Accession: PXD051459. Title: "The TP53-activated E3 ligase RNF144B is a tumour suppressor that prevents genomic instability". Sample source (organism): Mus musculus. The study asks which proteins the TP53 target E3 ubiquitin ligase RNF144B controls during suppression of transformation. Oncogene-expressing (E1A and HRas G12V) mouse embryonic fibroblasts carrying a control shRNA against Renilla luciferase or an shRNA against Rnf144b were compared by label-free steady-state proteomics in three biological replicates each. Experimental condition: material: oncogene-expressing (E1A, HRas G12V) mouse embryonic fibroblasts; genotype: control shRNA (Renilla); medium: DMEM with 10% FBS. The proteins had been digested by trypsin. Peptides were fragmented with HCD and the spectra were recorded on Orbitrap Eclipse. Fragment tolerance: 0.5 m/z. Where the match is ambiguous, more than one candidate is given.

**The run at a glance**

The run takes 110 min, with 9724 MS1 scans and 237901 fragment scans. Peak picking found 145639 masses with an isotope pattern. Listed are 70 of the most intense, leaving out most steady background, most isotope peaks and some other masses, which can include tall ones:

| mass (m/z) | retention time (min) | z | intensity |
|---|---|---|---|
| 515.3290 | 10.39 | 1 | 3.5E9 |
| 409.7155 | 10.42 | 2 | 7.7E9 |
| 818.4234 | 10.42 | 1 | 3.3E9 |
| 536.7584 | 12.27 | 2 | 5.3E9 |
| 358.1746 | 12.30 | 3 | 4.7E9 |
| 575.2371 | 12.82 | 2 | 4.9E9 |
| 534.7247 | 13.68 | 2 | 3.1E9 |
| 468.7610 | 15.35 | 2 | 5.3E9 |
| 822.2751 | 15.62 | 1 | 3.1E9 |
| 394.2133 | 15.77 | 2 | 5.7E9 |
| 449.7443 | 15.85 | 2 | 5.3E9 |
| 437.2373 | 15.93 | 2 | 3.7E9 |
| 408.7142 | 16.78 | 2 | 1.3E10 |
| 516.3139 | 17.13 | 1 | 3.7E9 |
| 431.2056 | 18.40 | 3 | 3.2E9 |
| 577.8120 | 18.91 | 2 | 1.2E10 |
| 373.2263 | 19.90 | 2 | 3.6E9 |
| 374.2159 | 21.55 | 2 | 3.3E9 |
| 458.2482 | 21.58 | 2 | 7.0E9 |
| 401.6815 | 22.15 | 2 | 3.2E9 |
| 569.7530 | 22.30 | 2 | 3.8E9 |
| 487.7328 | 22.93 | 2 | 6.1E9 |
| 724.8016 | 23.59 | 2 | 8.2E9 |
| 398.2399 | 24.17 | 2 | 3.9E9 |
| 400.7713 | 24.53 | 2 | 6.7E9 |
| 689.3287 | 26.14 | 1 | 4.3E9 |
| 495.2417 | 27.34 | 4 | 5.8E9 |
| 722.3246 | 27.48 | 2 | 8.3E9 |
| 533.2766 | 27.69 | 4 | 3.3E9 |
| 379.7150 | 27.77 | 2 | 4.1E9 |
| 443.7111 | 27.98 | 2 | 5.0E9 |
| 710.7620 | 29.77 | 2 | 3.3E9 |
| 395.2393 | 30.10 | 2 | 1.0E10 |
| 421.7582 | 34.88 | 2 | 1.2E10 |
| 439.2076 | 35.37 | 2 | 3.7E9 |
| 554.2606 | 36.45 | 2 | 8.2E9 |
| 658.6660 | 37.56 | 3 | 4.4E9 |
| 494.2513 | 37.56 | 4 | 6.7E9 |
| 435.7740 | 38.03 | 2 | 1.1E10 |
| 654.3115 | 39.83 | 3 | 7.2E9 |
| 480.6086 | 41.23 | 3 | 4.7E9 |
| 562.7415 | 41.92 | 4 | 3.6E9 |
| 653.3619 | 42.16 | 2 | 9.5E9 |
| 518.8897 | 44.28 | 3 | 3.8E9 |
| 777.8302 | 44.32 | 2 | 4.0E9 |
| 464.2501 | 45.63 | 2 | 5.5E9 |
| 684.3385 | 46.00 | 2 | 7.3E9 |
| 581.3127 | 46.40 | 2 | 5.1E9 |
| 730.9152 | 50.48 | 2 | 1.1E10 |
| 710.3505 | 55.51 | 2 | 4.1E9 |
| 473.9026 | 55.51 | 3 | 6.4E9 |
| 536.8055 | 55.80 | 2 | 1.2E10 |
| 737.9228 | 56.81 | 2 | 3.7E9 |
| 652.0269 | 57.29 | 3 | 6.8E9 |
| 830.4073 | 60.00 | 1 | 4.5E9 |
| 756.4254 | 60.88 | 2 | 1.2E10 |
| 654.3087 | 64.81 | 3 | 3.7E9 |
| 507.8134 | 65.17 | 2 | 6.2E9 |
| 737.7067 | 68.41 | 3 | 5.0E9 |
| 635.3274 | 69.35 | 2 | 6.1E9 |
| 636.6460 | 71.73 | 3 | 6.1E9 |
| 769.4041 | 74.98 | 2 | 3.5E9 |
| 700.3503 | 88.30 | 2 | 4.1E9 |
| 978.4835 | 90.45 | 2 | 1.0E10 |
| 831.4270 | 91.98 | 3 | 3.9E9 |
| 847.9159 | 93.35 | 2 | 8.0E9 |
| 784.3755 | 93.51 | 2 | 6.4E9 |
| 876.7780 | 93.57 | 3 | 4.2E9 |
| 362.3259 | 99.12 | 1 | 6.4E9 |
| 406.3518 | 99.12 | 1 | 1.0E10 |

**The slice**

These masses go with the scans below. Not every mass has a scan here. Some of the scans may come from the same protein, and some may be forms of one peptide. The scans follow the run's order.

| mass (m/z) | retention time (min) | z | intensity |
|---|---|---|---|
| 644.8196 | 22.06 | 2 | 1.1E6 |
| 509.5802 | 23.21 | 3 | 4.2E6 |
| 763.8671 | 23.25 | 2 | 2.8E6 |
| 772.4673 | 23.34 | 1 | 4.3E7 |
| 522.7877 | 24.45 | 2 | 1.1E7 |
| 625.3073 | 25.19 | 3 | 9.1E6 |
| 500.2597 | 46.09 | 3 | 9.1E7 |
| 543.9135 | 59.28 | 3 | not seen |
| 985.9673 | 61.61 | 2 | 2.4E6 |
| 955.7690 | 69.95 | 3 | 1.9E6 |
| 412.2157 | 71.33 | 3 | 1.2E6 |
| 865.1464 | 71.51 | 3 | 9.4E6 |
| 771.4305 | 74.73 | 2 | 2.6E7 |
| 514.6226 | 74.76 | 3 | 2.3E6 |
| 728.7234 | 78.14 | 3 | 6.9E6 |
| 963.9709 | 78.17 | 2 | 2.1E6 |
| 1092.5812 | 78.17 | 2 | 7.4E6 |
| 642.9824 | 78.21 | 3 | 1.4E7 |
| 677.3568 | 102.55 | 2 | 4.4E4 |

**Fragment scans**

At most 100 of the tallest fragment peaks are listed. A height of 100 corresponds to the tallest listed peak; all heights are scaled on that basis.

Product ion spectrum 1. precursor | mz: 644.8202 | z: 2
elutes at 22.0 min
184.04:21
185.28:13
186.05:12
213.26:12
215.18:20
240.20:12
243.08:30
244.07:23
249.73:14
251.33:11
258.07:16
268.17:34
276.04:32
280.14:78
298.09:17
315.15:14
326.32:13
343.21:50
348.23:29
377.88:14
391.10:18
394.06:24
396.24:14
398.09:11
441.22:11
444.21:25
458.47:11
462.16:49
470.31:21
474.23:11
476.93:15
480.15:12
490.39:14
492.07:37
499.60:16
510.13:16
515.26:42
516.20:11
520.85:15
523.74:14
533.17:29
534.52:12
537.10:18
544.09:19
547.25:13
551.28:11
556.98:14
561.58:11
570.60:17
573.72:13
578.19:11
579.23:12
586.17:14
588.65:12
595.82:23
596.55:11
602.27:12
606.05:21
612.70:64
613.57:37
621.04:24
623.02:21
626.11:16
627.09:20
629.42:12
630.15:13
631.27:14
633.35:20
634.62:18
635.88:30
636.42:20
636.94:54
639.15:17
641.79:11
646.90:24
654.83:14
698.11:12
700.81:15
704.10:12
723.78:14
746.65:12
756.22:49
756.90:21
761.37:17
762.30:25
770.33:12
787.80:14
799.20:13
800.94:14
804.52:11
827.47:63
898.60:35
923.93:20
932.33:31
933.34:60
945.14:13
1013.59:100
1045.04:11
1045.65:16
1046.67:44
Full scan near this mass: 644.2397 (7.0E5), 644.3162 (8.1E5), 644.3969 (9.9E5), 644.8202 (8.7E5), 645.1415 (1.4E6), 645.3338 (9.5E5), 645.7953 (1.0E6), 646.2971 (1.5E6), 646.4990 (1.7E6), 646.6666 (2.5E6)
Candidate: M[Oxidation]QDAAIQATPAR
Probability correct: 99%
Fragment annotation: 258.07 is b2-H2O, 276.04 is b2, 343.21 is y3, 391.10 is b3, 444.21 is y4, 462.16 is b4, 515.26 is y5, 533.17 is b5, 635.88 is precursor-H2O++, 827.47 is y8, 898.60 is y9, 1013.59 is y10

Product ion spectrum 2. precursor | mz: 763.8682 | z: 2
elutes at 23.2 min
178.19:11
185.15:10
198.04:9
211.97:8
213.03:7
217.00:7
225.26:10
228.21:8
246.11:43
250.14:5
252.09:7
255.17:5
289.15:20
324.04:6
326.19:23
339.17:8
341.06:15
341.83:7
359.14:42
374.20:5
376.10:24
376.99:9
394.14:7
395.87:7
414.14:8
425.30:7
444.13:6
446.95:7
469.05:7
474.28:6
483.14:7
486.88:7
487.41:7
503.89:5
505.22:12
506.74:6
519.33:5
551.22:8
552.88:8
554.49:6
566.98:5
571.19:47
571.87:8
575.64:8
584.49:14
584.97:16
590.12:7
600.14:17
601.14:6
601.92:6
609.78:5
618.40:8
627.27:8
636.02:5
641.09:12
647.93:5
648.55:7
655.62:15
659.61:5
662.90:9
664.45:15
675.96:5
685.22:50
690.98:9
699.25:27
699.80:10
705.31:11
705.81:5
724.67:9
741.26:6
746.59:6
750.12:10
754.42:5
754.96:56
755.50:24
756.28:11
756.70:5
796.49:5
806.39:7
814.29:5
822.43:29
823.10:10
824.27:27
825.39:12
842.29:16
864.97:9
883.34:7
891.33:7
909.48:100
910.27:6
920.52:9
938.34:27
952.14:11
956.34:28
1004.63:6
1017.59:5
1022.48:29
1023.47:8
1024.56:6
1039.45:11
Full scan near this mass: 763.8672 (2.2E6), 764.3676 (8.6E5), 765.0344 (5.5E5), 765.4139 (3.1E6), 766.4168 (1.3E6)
Candidate: ESC[Carbamidomethyl]QISHNPDIVK
Probability correct: 99%
Fragment annotation: 217.00 is b2, 228.21 is y2-H2O, 246.11 is y2, 359.14 is y3, 474.28 is y4, 505.22 is b4, 571.19 is y5, 590.12 is a5, 600.14 is b5-H2O, 685.22 is y6, 699.25 is y12++, 705.31 is b6, 754.96 is precursor-H2O++, 822.43 is y7, 824.27 is b7-H2O, 825.39 is b7-H2O M+1, 842.29 is b7, 891.33 is y8-H2O, 909.48 is y8, 938.34 is b8-H2O, 956.34 is b8, 1022.48 is y9, 1023.47 is y9 M+1

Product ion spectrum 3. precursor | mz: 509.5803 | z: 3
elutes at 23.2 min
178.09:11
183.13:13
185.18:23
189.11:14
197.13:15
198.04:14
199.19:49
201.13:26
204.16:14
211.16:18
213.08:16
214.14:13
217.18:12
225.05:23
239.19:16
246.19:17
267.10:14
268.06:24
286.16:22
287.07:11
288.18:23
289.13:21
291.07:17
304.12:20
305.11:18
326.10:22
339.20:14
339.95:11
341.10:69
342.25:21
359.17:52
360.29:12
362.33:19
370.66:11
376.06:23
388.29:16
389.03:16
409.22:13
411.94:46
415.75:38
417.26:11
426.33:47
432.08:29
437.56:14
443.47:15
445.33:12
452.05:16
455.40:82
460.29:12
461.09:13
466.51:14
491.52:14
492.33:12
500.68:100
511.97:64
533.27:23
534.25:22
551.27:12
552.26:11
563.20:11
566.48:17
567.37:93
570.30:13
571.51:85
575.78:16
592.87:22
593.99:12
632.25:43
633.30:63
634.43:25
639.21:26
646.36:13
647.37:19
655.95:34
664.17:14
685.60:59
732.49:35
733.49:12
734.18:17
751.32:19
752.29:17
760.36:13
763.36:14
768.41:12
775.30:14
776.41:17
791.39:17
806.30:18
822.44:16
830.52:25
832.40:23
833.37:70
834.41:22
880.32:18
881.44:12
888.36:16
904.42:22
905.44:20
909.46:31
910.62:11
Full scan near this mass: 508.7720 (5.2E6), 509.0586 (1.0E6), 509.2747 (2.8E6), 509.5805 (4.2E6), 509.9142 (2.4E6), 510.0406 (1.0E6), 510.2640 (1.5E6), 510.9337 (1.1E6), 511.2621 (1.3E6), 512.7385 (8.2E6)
Same neutral mass as scan 2, at another charge and at about the same time. Recurring here: scan 2's b2, y2, y5, y6, y7 and y8.
Candidate: ESC[Carbamidomethyl]QISHNPDIVK
Probability correct: 99%
Fragment annotation: 217.18 is b2, 246.19 is y2, 359.17 is y3 or b3-H2O, 411.94 is y7++, 455.40 is y8++, 511.97 is y9++, 571.51 is y5, 655.95 is y11++, 685.60 is y6, 822.44 is y7, 909.46 is y8, 910.62 is y8 M+1

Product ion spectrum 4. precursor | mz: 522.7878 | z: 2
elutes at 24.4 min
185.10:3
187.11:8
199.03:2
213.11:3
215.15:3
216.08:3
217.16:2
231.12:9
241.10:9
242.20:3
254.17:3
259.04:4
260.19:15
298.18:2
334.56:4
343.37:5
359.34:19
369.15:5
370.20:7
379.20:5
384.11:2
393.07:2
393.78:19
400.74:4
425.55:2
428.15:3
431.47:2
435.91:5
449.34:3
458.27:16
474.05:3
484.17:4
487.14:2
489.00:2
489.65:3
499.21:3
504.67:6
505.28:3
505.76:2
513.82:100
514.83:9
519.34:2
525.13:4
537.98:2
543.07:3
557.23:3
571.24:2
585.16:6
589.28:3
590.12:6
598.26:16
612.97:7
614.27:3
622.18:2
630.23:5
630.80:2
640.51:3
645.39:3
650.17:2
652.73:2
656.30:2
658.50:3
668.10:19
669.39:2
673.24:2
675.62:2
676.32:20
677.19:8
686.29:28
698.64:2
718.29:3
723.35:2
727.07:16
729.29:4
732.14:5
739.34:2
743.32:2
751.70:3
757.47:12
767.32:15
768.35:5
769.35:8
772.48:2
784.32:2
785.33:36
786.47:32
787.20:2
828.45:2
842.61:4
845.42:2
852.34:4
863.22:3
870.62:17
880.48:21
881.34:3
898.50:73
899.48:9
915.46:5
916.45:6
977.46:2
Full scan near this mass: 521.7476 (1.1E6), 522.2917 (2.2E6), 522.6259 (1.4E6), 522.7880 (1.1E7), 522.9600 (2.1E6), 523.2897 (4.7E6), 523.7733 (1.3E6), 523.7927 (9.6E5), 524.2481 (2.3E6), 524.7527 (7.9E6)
Candidate: EEGVRDVLK
Probability correct: 99%
Fragment annotation: 231.12 is a2, 241.10 is b2-H2O, 259.04 is b2, 260.19 is y2, 359.34 is y3, 393.78 is y7++, 458.27 is y8++, 513.82 is precursor-H2O++, 571.24 is b5, 686.29 is b6, 767.32 is b7-H2O, 769.35 is y7-NH3, 785.33 is b7, 786.47 is y7, 880.48 is b8-H2O, 898.50 is b8, 899.48 is b8 M+1, 915.46 is y8

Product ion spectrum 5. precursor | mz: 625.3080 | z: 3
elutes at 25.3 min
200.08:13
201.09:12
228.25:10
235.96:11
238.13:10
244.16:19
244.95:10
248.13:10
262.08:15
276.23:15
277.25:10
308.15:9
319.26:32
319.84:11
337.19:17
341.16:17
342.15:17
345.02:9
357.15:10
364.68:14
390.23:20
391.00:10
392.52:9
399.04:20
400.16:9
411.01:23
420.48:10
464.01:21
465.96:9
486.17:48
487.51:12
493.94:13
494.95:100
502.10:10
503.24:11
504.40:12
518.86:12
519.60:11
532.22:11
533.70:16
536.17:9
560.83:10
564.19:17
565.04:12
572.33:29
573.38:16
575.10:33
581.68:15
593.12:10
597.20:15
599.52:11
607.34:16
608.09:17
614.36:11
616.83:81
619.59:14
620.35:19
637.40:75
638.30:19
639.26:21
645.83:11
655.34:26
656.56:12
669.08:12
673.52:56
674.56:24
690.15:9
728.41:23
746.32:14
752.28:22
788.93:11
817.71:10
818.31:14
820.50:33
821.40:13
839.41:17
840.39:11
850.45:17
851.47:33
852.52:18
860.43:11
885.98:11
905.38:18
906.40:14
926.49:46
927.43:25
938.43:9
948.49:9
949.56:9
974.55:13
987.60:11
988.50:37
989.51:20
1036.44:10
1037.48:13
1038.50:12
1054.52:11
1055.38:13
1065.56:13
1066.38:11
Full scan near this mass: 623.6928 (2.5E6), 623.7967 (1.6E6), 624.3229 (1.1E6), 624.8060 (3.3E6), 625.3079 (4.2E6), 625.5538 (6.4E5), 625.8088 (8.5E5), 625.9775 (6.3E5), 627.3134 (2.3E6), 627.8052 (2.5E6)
Candidate: RQSSLTFQSSDPEHVR
Probability correct: 99%
Fragment annotation: 319.26 is y5++, 337.19 is b6++, 464.01 is y8++, 572.33 is b5, 620.35 is y5-NH3, 637.40 is y5, 638.30 is y5 M+1, 673.52 is b6, 674.56 is b6 M+1, 820.50 is b7, 839.41 is y7, 840.39 is y7 M+1, 850.45 is b15++ or y15-H2O++, 926.49 is y8, 927.43 is y8 M+1, 948.49 is b8, 1054.52 is y9

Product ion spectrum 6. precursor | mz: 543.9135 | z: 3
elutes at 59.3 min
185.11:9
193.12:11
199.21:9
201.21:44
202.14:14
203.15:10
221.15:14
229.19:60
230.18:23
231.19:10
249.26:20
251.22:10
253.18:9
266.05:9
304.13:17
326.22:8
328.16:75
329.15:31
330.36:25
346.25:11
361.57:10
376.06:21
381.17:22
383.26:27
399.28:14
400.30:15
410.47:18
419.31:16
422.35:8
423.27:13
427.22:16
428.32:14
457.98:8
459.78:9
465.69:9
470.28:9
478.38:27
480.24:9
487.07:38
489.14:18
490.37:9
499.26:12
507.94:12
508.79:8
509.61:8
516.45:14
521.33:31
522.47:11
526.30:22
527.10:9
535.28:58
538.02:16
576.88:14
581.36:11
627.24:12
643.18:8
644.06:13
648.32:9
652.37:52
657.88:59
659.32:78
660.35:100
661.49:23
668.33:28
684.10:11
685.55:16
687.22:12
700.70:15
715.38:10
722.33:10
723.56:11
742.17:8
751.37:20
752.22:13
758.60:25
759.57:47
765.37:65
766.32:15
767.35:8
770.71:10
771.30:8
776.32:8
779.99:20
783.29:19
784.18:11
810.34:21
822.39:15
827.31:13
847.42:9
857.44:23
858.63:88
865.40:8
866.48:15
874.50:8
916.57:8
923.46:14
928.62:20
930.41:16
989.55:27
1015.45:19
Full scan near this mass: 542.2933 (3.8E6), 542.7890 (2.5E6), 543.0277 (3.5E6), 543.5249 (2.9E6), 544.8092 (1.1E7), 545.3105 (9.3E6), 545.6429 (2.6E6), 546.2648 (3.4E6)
Candidate: AGTFTHSYPFC[Carbamidomethyl]WR
Probability correct: 99%
Fragment annotation: 478.38 is b5, 521.33 is y3, 522.47 is y3 M+1, 576.88 is y8++, 668.33 is y4, 751.37 is y11++, 765.37 is y5, 766.32 is y5 M+1, 779.99 is y12++, 865.40 is b8, 1015.45 is y7

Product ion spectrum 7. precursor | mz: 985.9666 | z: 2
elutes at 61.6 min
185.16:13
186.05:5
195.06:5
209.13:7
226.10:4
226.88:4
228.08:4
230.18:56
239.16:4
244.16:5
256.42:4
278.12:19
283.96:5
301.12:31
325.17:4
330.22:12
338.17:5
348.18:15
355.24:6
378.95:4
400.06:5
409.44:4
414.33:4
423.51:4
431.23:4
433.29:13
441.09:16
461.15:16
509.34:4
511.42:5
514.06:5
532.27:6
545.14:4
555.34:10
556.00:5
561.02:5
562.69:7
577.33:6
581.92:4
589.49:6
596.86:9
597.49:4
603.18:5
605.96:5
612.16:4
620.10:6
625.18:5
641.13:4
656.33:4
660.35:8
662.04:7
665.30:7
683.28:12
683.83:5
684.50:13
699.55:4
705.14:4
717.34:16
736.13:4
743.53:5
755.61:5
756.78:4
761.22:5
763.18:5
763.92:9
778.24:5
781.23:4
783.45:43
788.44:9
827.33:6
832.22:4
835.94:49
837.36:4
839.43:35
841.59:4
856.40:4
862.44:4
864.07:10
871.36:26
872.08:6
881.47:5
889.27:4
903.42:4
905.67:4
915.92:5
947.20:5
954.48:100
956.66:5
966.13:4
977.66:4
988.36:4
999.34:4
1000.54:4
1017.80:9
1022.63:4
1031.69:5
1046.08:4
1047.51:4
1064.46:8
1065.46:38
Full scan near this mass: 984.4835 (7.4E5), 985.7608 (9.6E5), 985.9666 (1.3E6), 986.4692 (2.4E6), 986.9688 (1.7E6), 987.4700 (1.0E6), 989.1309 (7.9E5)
Candidate: TQAPSYLQQN[Deamidated]GVQNYMK
Probability correct: 99%
Fragment annotation: 230.18 is b2, 278.12 is y2, 301.12 is b3, 441.09 is y3, 555.34 is y4, 665.30 is y5-H2O, 683.28 is y5, 835.94 is y14++, 839.43 is y7, 871.36 is b8-H2O or y15++, 954.48 is y8, 1000.54 is b9-NH3, 1064.46 is y9-H2O, 1065.46 is y9-NH3

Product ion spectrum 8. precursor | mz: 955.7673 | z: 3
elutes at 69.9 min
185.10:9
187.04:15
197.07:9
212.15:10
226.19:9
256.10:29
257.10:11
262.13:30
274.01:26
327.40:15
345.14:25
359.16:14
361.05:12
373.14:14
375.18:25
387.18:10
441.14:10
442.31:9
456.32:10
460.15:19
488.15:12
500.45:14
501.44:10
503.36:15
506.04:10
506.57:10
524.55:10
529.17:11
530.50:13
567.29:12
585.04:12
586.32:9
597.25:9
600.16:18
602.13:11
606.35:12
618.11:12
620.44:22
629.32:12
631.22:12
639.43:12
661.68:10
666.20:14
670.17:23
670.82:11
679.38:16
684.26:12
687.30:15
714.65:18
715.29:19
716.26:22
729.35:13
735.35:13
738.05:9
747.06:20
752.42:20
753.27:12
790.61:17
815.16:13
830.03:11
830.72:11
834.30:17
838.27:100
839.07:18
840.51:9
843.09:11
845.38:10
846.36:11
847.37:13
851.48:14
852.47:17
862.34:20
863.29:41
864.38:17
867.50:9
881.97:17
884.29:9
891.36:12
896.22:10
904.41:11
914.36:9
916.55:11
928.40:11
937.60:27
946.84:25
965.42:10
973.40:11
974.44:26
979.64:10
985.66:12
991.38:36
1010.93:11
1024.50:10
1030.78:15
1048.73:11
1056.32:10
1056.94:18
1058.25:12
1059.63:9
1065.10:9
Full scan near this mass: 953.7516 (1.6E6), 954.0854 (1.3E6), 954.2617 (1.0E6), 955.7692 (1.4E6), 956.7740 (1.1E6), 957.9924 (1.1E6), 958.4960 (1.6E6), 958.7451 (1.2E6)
Candidate: GTDVSSAEDPVESTAVVTEQQDNMIDK
Probability correct: 99%
Fragment annotation: 262.13 is y2, 274.01 is b3, 373.14 is b4, 375.18 is y3, 460.15 is b5, 529.17 is b6-H2O, 600.16 is b7-H2O, 735.35 is y6, 845.38 is y7-H2O, 846.36 is y7-NH3, 862.34 is b9, 863.29 is y7, 864.38 is y7 M+1, 904.41 is y16++, 973.40 is y8-H2O, 991.38 is y8

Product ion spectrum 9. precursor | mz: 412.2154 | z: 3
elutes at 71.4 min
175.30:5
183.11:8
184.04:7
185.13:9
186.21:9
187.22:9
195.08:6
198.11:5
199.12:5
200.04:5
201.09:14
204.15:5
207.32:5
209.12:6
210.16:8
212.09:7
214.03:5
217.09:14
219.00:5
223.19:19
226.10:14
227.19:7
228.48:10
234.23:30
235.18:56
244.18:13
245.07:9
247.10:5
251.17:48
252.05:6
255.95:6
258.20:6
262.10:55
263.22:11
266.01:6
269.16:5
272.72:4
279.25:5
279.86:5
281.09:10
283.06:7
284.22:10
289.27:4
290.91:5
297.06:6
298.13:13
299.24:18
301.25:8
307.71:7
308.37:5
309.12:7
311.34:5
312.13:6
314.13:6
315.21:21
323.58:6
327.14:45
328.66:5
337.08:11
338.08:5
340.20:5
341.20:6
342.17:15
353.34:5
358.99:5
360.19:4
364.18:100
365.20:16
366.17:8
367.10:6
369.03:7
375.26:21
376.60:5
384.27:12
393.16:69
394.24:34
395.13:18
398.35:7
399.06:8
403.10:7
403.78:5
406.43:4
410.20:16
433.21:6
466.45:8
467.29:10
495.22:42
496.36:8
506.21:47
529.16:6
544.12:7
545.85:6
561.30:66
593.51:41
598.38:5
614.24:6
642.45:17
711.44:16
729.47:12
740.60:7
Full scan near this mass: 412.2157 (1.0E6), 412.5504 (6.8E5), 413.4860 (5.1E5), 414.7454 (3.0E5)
Candidate: LHLMFSLMDK
Probability correct: 99%
Fragment annotation: 223.19 is a2, 251.17 is b2, 262.10 is y2, 364.18 is b3, 393.16 is y3, 467.29 is a4, 495.22 is b4, 496.36 is b4 M+1, 506.21 is y4, 561.30 is y9++, 642.45 is b5, 729.47 is b6

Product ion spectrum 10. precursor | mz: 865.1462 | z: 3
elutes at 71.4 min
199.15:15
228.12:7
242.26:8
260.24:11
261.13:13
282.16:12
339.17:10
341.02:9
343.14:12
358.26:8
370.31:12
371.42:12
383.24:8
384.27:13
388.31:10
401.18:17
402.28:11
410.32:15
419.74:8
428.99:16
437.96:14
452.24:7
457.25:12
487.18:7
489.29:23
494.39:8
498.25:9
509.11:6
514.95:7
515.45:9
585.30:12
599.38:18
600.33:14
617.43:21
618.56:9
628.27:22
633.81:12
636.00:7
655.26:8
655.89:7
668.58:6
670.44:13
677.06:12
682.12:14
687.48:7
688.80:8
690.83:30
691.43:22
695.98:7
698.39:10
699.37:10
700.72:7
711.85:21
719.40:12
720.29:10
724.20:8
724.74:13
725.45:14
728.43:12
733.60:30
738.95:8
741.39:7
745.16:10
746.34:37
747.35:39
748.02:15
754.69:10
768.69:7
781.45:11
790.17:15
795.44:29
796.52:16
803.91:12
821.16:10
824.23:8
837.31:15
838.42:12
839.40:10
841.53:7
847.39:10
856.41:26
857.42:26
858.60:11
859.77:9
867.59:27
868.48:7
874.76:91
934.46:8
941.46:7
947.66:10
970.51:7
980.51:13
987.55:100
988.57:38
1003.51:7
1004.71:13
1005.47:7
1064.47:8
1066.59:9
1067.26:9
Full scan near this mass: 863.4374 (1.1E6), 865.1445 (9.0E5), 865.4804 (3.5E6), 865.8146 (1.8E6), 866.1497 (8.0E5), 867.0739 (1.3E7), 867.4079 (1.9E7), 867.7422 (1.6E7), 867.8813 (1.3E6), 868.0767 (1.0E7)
Candidate: APLKPYPVPTSDNILIQEQTQLK
Probability correct: 99%
Fragment annotation: 242.26 is y2-H2O, 260.24 is y2, 282.16 is b3, 370.31 is y3-H2O, 384.27 is b7++, 388.31 is y3, 410.32 is b4, 489.29 is y4, 599.38 is y5-H2O, 617.43 is y5, 618.56 is y5 M+1, 633.81 is b12++, 670.44 is b6, 690.83 is b13++, 728.43 is y6-H2O, 746.34 is y6, 747.35 is b14++, 970.51 is y8-NH3, 987.55 is y8, 988.57 is y8 M+1

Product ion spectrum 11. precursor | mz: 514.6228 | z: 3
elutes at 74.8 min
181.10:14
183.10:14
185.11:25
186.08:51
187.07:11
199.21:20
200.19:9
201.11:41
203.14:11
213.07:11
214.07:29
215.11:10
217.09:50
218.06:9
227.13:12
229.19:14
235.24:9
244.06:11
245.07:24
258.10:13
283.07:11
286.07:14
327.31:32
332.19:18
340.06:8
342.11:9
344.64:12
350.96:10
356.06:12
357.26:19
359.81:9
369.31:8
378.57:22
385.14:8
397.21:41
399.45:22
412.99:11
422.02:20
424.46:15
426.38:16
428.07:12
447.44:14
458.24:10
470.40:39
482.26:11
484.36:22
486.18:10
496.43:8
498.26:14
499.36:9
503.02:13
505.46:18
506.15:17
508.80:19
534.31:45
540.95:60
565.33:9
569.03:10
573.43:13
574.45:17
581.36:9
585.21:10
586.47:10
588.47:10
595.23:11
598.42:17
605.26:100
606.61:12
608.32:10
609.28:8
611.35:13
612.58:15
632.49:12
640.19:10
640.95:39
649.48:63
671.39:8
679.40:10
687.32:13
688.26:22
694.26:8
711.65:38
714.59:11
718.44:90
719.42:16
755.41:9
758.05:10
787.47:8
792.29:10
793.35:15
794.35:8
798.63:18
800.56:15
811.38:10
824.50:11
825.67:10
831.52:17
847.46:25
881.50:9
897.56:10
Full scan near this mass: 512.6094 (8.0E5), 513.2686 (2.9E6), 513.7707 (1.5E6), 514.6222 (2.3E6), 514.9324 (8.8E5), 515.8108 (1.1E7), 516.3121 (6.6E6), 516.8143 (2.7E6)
Candidate: NVIVN[Deamidated]GLILASDGQK
Probability correct: 98%
Fragment annotation: 186.08 is a2, 214.07 is b2, 327.31 is b3, 332.19 is y3, 359.81 is y7++, 412.99 is b8++, 426.38 is b4, 534.31 is y5, 598.42 is b6, 605.26 is y6, 711.65 is b7, 714.59 is y14++, 718.44 is y7, 719.42 is y7 M+1, 824.50 is b8, 831.52 is y8

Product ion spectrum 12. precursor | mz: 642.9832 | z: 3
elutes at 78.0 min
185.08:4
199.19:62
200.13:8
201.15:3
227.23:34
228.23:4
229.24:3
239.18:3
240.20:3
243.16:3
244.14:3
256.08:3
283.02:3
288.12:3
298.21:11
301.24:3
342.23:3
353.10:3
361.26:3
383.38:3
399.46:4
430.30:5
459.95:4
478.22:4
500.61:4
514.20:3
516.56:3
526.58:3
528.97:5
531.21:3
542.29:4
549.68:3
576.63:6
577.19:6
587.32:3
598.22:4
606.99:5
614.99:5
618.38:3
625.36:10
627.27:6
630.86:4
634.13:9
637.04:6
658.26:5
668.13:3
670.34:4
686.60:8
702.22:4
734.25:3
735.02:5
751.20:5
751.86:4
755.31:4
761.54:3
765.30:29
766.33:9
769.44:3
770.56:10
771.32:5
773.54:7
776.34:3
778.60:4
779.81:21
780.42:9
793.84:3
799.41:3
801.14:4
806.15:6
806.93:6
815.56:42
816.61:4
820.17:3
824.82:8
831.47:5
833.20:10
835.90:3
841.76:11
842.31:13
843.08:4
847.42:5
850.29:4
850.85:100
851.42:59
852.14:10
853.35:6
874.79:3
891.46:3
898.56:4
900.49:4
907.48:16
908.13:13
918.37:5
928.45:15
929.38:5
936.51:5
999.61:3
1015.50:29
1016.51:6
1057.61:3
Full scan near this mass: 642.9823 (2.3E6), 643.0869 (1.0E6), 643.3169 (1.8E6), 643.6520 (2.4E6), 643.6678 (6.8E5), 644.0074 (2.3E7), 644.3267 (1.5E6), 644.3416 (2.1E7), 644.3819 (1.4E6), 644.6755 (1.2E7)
Relative to scan 6, this peptide measures about 297.21 Da heavier. The peaks in common include that scan's y5, y7 and y12++.
Candidate: LLAAGTFTHSYPFC[Carbamidomethyl]WR
Probability correct: 99%
Fragment annotation: 199.19 is a2, 227.23 is b2, 298.21 is b3, 361.26 is y2, 627.27 is y9++, 765.30 is y5, 766.33 is y5 M+1, 779.81 is y12++, 815.56 is y13++, 850.85 is y14++, 907.48 is y15++, 928.45 is y6, 929.38 is y6 M+1, 999.61 is b10, 1015.50 is y7, 1016.51 is y7 M+1

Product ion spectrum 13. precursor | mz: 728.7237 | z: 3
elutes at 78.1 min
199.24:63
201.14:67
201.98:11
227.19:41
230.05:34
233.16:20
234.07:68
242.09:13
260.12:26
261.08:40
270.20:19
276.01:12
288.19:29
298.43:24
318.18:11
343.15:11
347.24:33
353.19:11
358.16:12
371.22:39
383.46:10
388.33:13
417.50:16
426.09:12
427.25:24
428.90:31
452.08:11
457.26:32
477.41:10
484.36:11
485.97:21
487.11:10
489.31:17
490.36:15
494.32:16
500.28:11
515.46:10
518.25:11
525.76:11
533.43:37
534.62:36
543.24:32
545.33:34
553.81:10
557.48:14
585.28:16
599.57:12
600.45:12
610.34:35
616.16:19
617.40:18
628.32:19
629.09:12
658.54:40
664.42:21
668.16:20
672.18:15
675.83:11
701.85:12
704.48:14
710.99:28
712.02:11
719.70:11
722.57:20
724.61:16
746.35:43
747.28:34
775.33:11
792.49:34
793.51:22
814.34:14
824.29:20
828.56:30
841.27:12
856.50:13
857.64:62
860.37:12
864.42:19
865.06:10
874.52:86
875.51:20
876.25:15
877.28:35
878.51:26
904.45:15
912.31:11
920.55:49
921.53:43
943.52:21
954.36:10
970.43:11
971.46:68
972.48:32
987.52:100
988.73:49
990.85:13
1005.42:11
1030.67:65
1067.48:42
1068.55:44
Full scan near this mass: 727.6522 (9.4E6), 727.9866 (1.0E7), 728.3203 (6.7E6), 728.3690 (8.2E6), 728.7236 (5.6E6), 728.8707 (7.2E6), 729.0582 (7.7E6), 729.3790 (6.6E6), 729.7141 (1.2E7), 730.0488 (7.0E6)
Against scan 10, the neutral mass is about 409.27 Da lighter. Recurring here: that scan's y2, y3, y4, y5, y6 and y8. Shifted by that mass: that scan's b6 to 261.08 (b2 here).
Candidate: PYPVPTSDNILIQEQTQLK
Probability correct: 99%
Fragment annotation: 233.16 is a2, 260.12 is y2, 261.08 is b2, 358.16 is b3, 388.33 is y3, 457.26 is b4, 489.31 is y4, 543.24 is b10++, 599.57 is b11++, 617.40 is y5, 664.42 is y11++, 746.35 is y6, 864.42 is y15++, 874.52 is y7, 875.51 is y7 M+1, 971.46 is b9, 972.48 is b9 M+1, 987.52 is y8

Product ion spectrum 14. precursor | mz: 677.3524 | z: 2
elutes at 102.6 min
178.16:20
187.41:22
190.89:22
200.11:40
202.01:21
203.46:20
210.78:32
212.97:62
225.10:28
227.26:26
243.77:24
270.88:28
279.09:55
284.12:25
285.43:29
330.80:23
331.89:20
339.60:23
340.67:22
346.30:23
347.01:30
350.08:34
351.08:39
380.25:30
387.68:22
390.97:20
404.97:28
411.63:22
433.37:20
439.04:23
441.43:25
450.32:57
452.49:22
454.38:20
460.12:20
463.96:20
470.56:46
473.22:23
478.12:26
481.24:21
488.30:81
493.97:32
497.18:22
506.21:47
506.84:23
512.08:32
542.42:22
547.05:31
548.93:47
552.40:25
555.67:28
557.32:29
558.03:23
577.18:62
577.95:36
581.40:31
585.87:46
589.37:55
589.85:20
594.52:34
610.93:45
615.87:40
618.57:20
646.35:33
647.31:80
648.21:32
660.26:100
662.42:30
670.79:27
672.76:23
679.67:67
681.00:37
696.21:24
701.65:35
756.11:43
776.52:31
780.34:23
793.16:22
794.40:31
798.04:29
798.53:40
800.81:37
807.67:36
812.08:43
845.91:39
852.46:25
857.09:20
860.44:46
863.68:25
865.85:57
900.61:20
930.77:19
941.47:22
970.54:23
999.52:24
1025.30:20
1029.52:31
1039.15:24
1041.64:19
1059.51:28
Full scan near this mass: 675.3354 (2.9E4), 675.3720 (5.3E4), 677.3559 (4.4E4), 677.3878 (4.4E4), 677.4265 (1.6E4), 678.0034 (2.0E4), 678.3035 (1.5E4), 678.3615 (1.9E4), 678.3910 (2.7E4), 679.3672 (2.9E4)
Candidate: QAPGVGAVGGASPER selected as M+1
Probability correct: 45%
Fragment annotation: 200.11 is b2, 279.09 is b3-H2O, 488.30 is y4, 581.40 is b7, 662.42 is b8-H2O, 794.40 is b10, 900.61 is y10, 999.52 is y11

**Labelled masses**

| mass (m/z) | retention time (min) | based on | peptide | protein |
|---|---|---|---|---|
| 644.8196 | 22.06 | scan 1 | M[Oxidation]QDAAIQATPAR | Cobll1 |
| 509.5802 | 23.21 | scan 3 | ESC[Carbamidomethyl]QISHNPDIVK | Cobll1 |
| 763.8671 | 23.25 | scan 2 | ESC[Carbamidomethyl]QISHNPDIVK | Cobll1 |
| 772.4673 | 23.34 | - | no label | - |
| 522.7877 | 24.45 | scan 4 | EEGVRDVLK | Iars1 |
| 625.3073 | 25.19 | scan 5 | RQSSLTFQSSDPEHVR | Cobll1 |
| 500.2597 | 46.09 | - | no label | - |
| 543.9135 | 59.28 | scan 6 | AGTFTHSYPFC[Carbamidomethyl]WR | Iars1 |
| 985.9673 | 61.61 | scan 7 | TQAPSYLQQN[Deamidated]GVQNYMK | Cul5 |
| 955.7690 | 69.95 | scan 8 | GTDVSSAEDPVESTAVVTEQQDNMIDK | Cobll1 |
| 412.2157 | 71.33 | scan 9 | LHLMFSLMDK | Cul5 |
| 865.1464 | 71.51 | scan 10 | APLKPYPVPTSDNILIQEQTQLK | Iars1 |
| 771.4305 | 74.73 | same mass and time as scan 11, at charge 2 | NVIVN[Deamidated]GLILASDGQK | Iars1 |
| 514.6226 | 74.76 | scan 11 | NVIVN[Deamidated]GLILASDGQK | Iars1 |
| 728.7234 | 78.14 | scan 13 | PYPVPTSDNILIQEQTQLK | Iars1 |
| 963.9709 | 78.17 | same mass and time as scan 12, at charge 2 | LLAAGTFTHSYPFC[Carbamidomethyl]WR | Iars1 |
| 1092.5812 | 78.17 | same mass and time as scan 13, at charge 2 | PYPVPTSDNILIQEQTQLK | Iars1 |
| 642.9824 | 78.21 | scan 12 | LLAAGTFTHSYPFC[Carbamidomethyl]WR | Iars1 |
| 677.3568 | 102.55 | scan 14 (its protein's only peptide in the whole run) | QAPGVGAVGGASPER selected as M+1 (only a guess) | Otud5, if the peptide is right (rests on one peptide) |

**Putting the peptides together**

- Scans 1, 2, 3, 5 and 8: 4 peptides of Cordon-bleu protein-like 1 (Cobll1, Q3UMF0). These scans cover residues 74-100, 265-277, 683-694 and 1212-1227 of its 1273 residues.
- Scans 4, 6, 10, 11, 12 and 13: 6 peptides of Isoleucine--tRNA ligase, cytoplasmic (Iars1, Q8BU30). These scans cover residues 387-402, 586-600, 642-650 and 1039-1061 of its 1262 residues.
- Scans 7 and 9: 2 peptides of Cullin-5 (Cul5, Q9D5V5). These scans cover residues 216-232 and 293-302 of its 780 residues.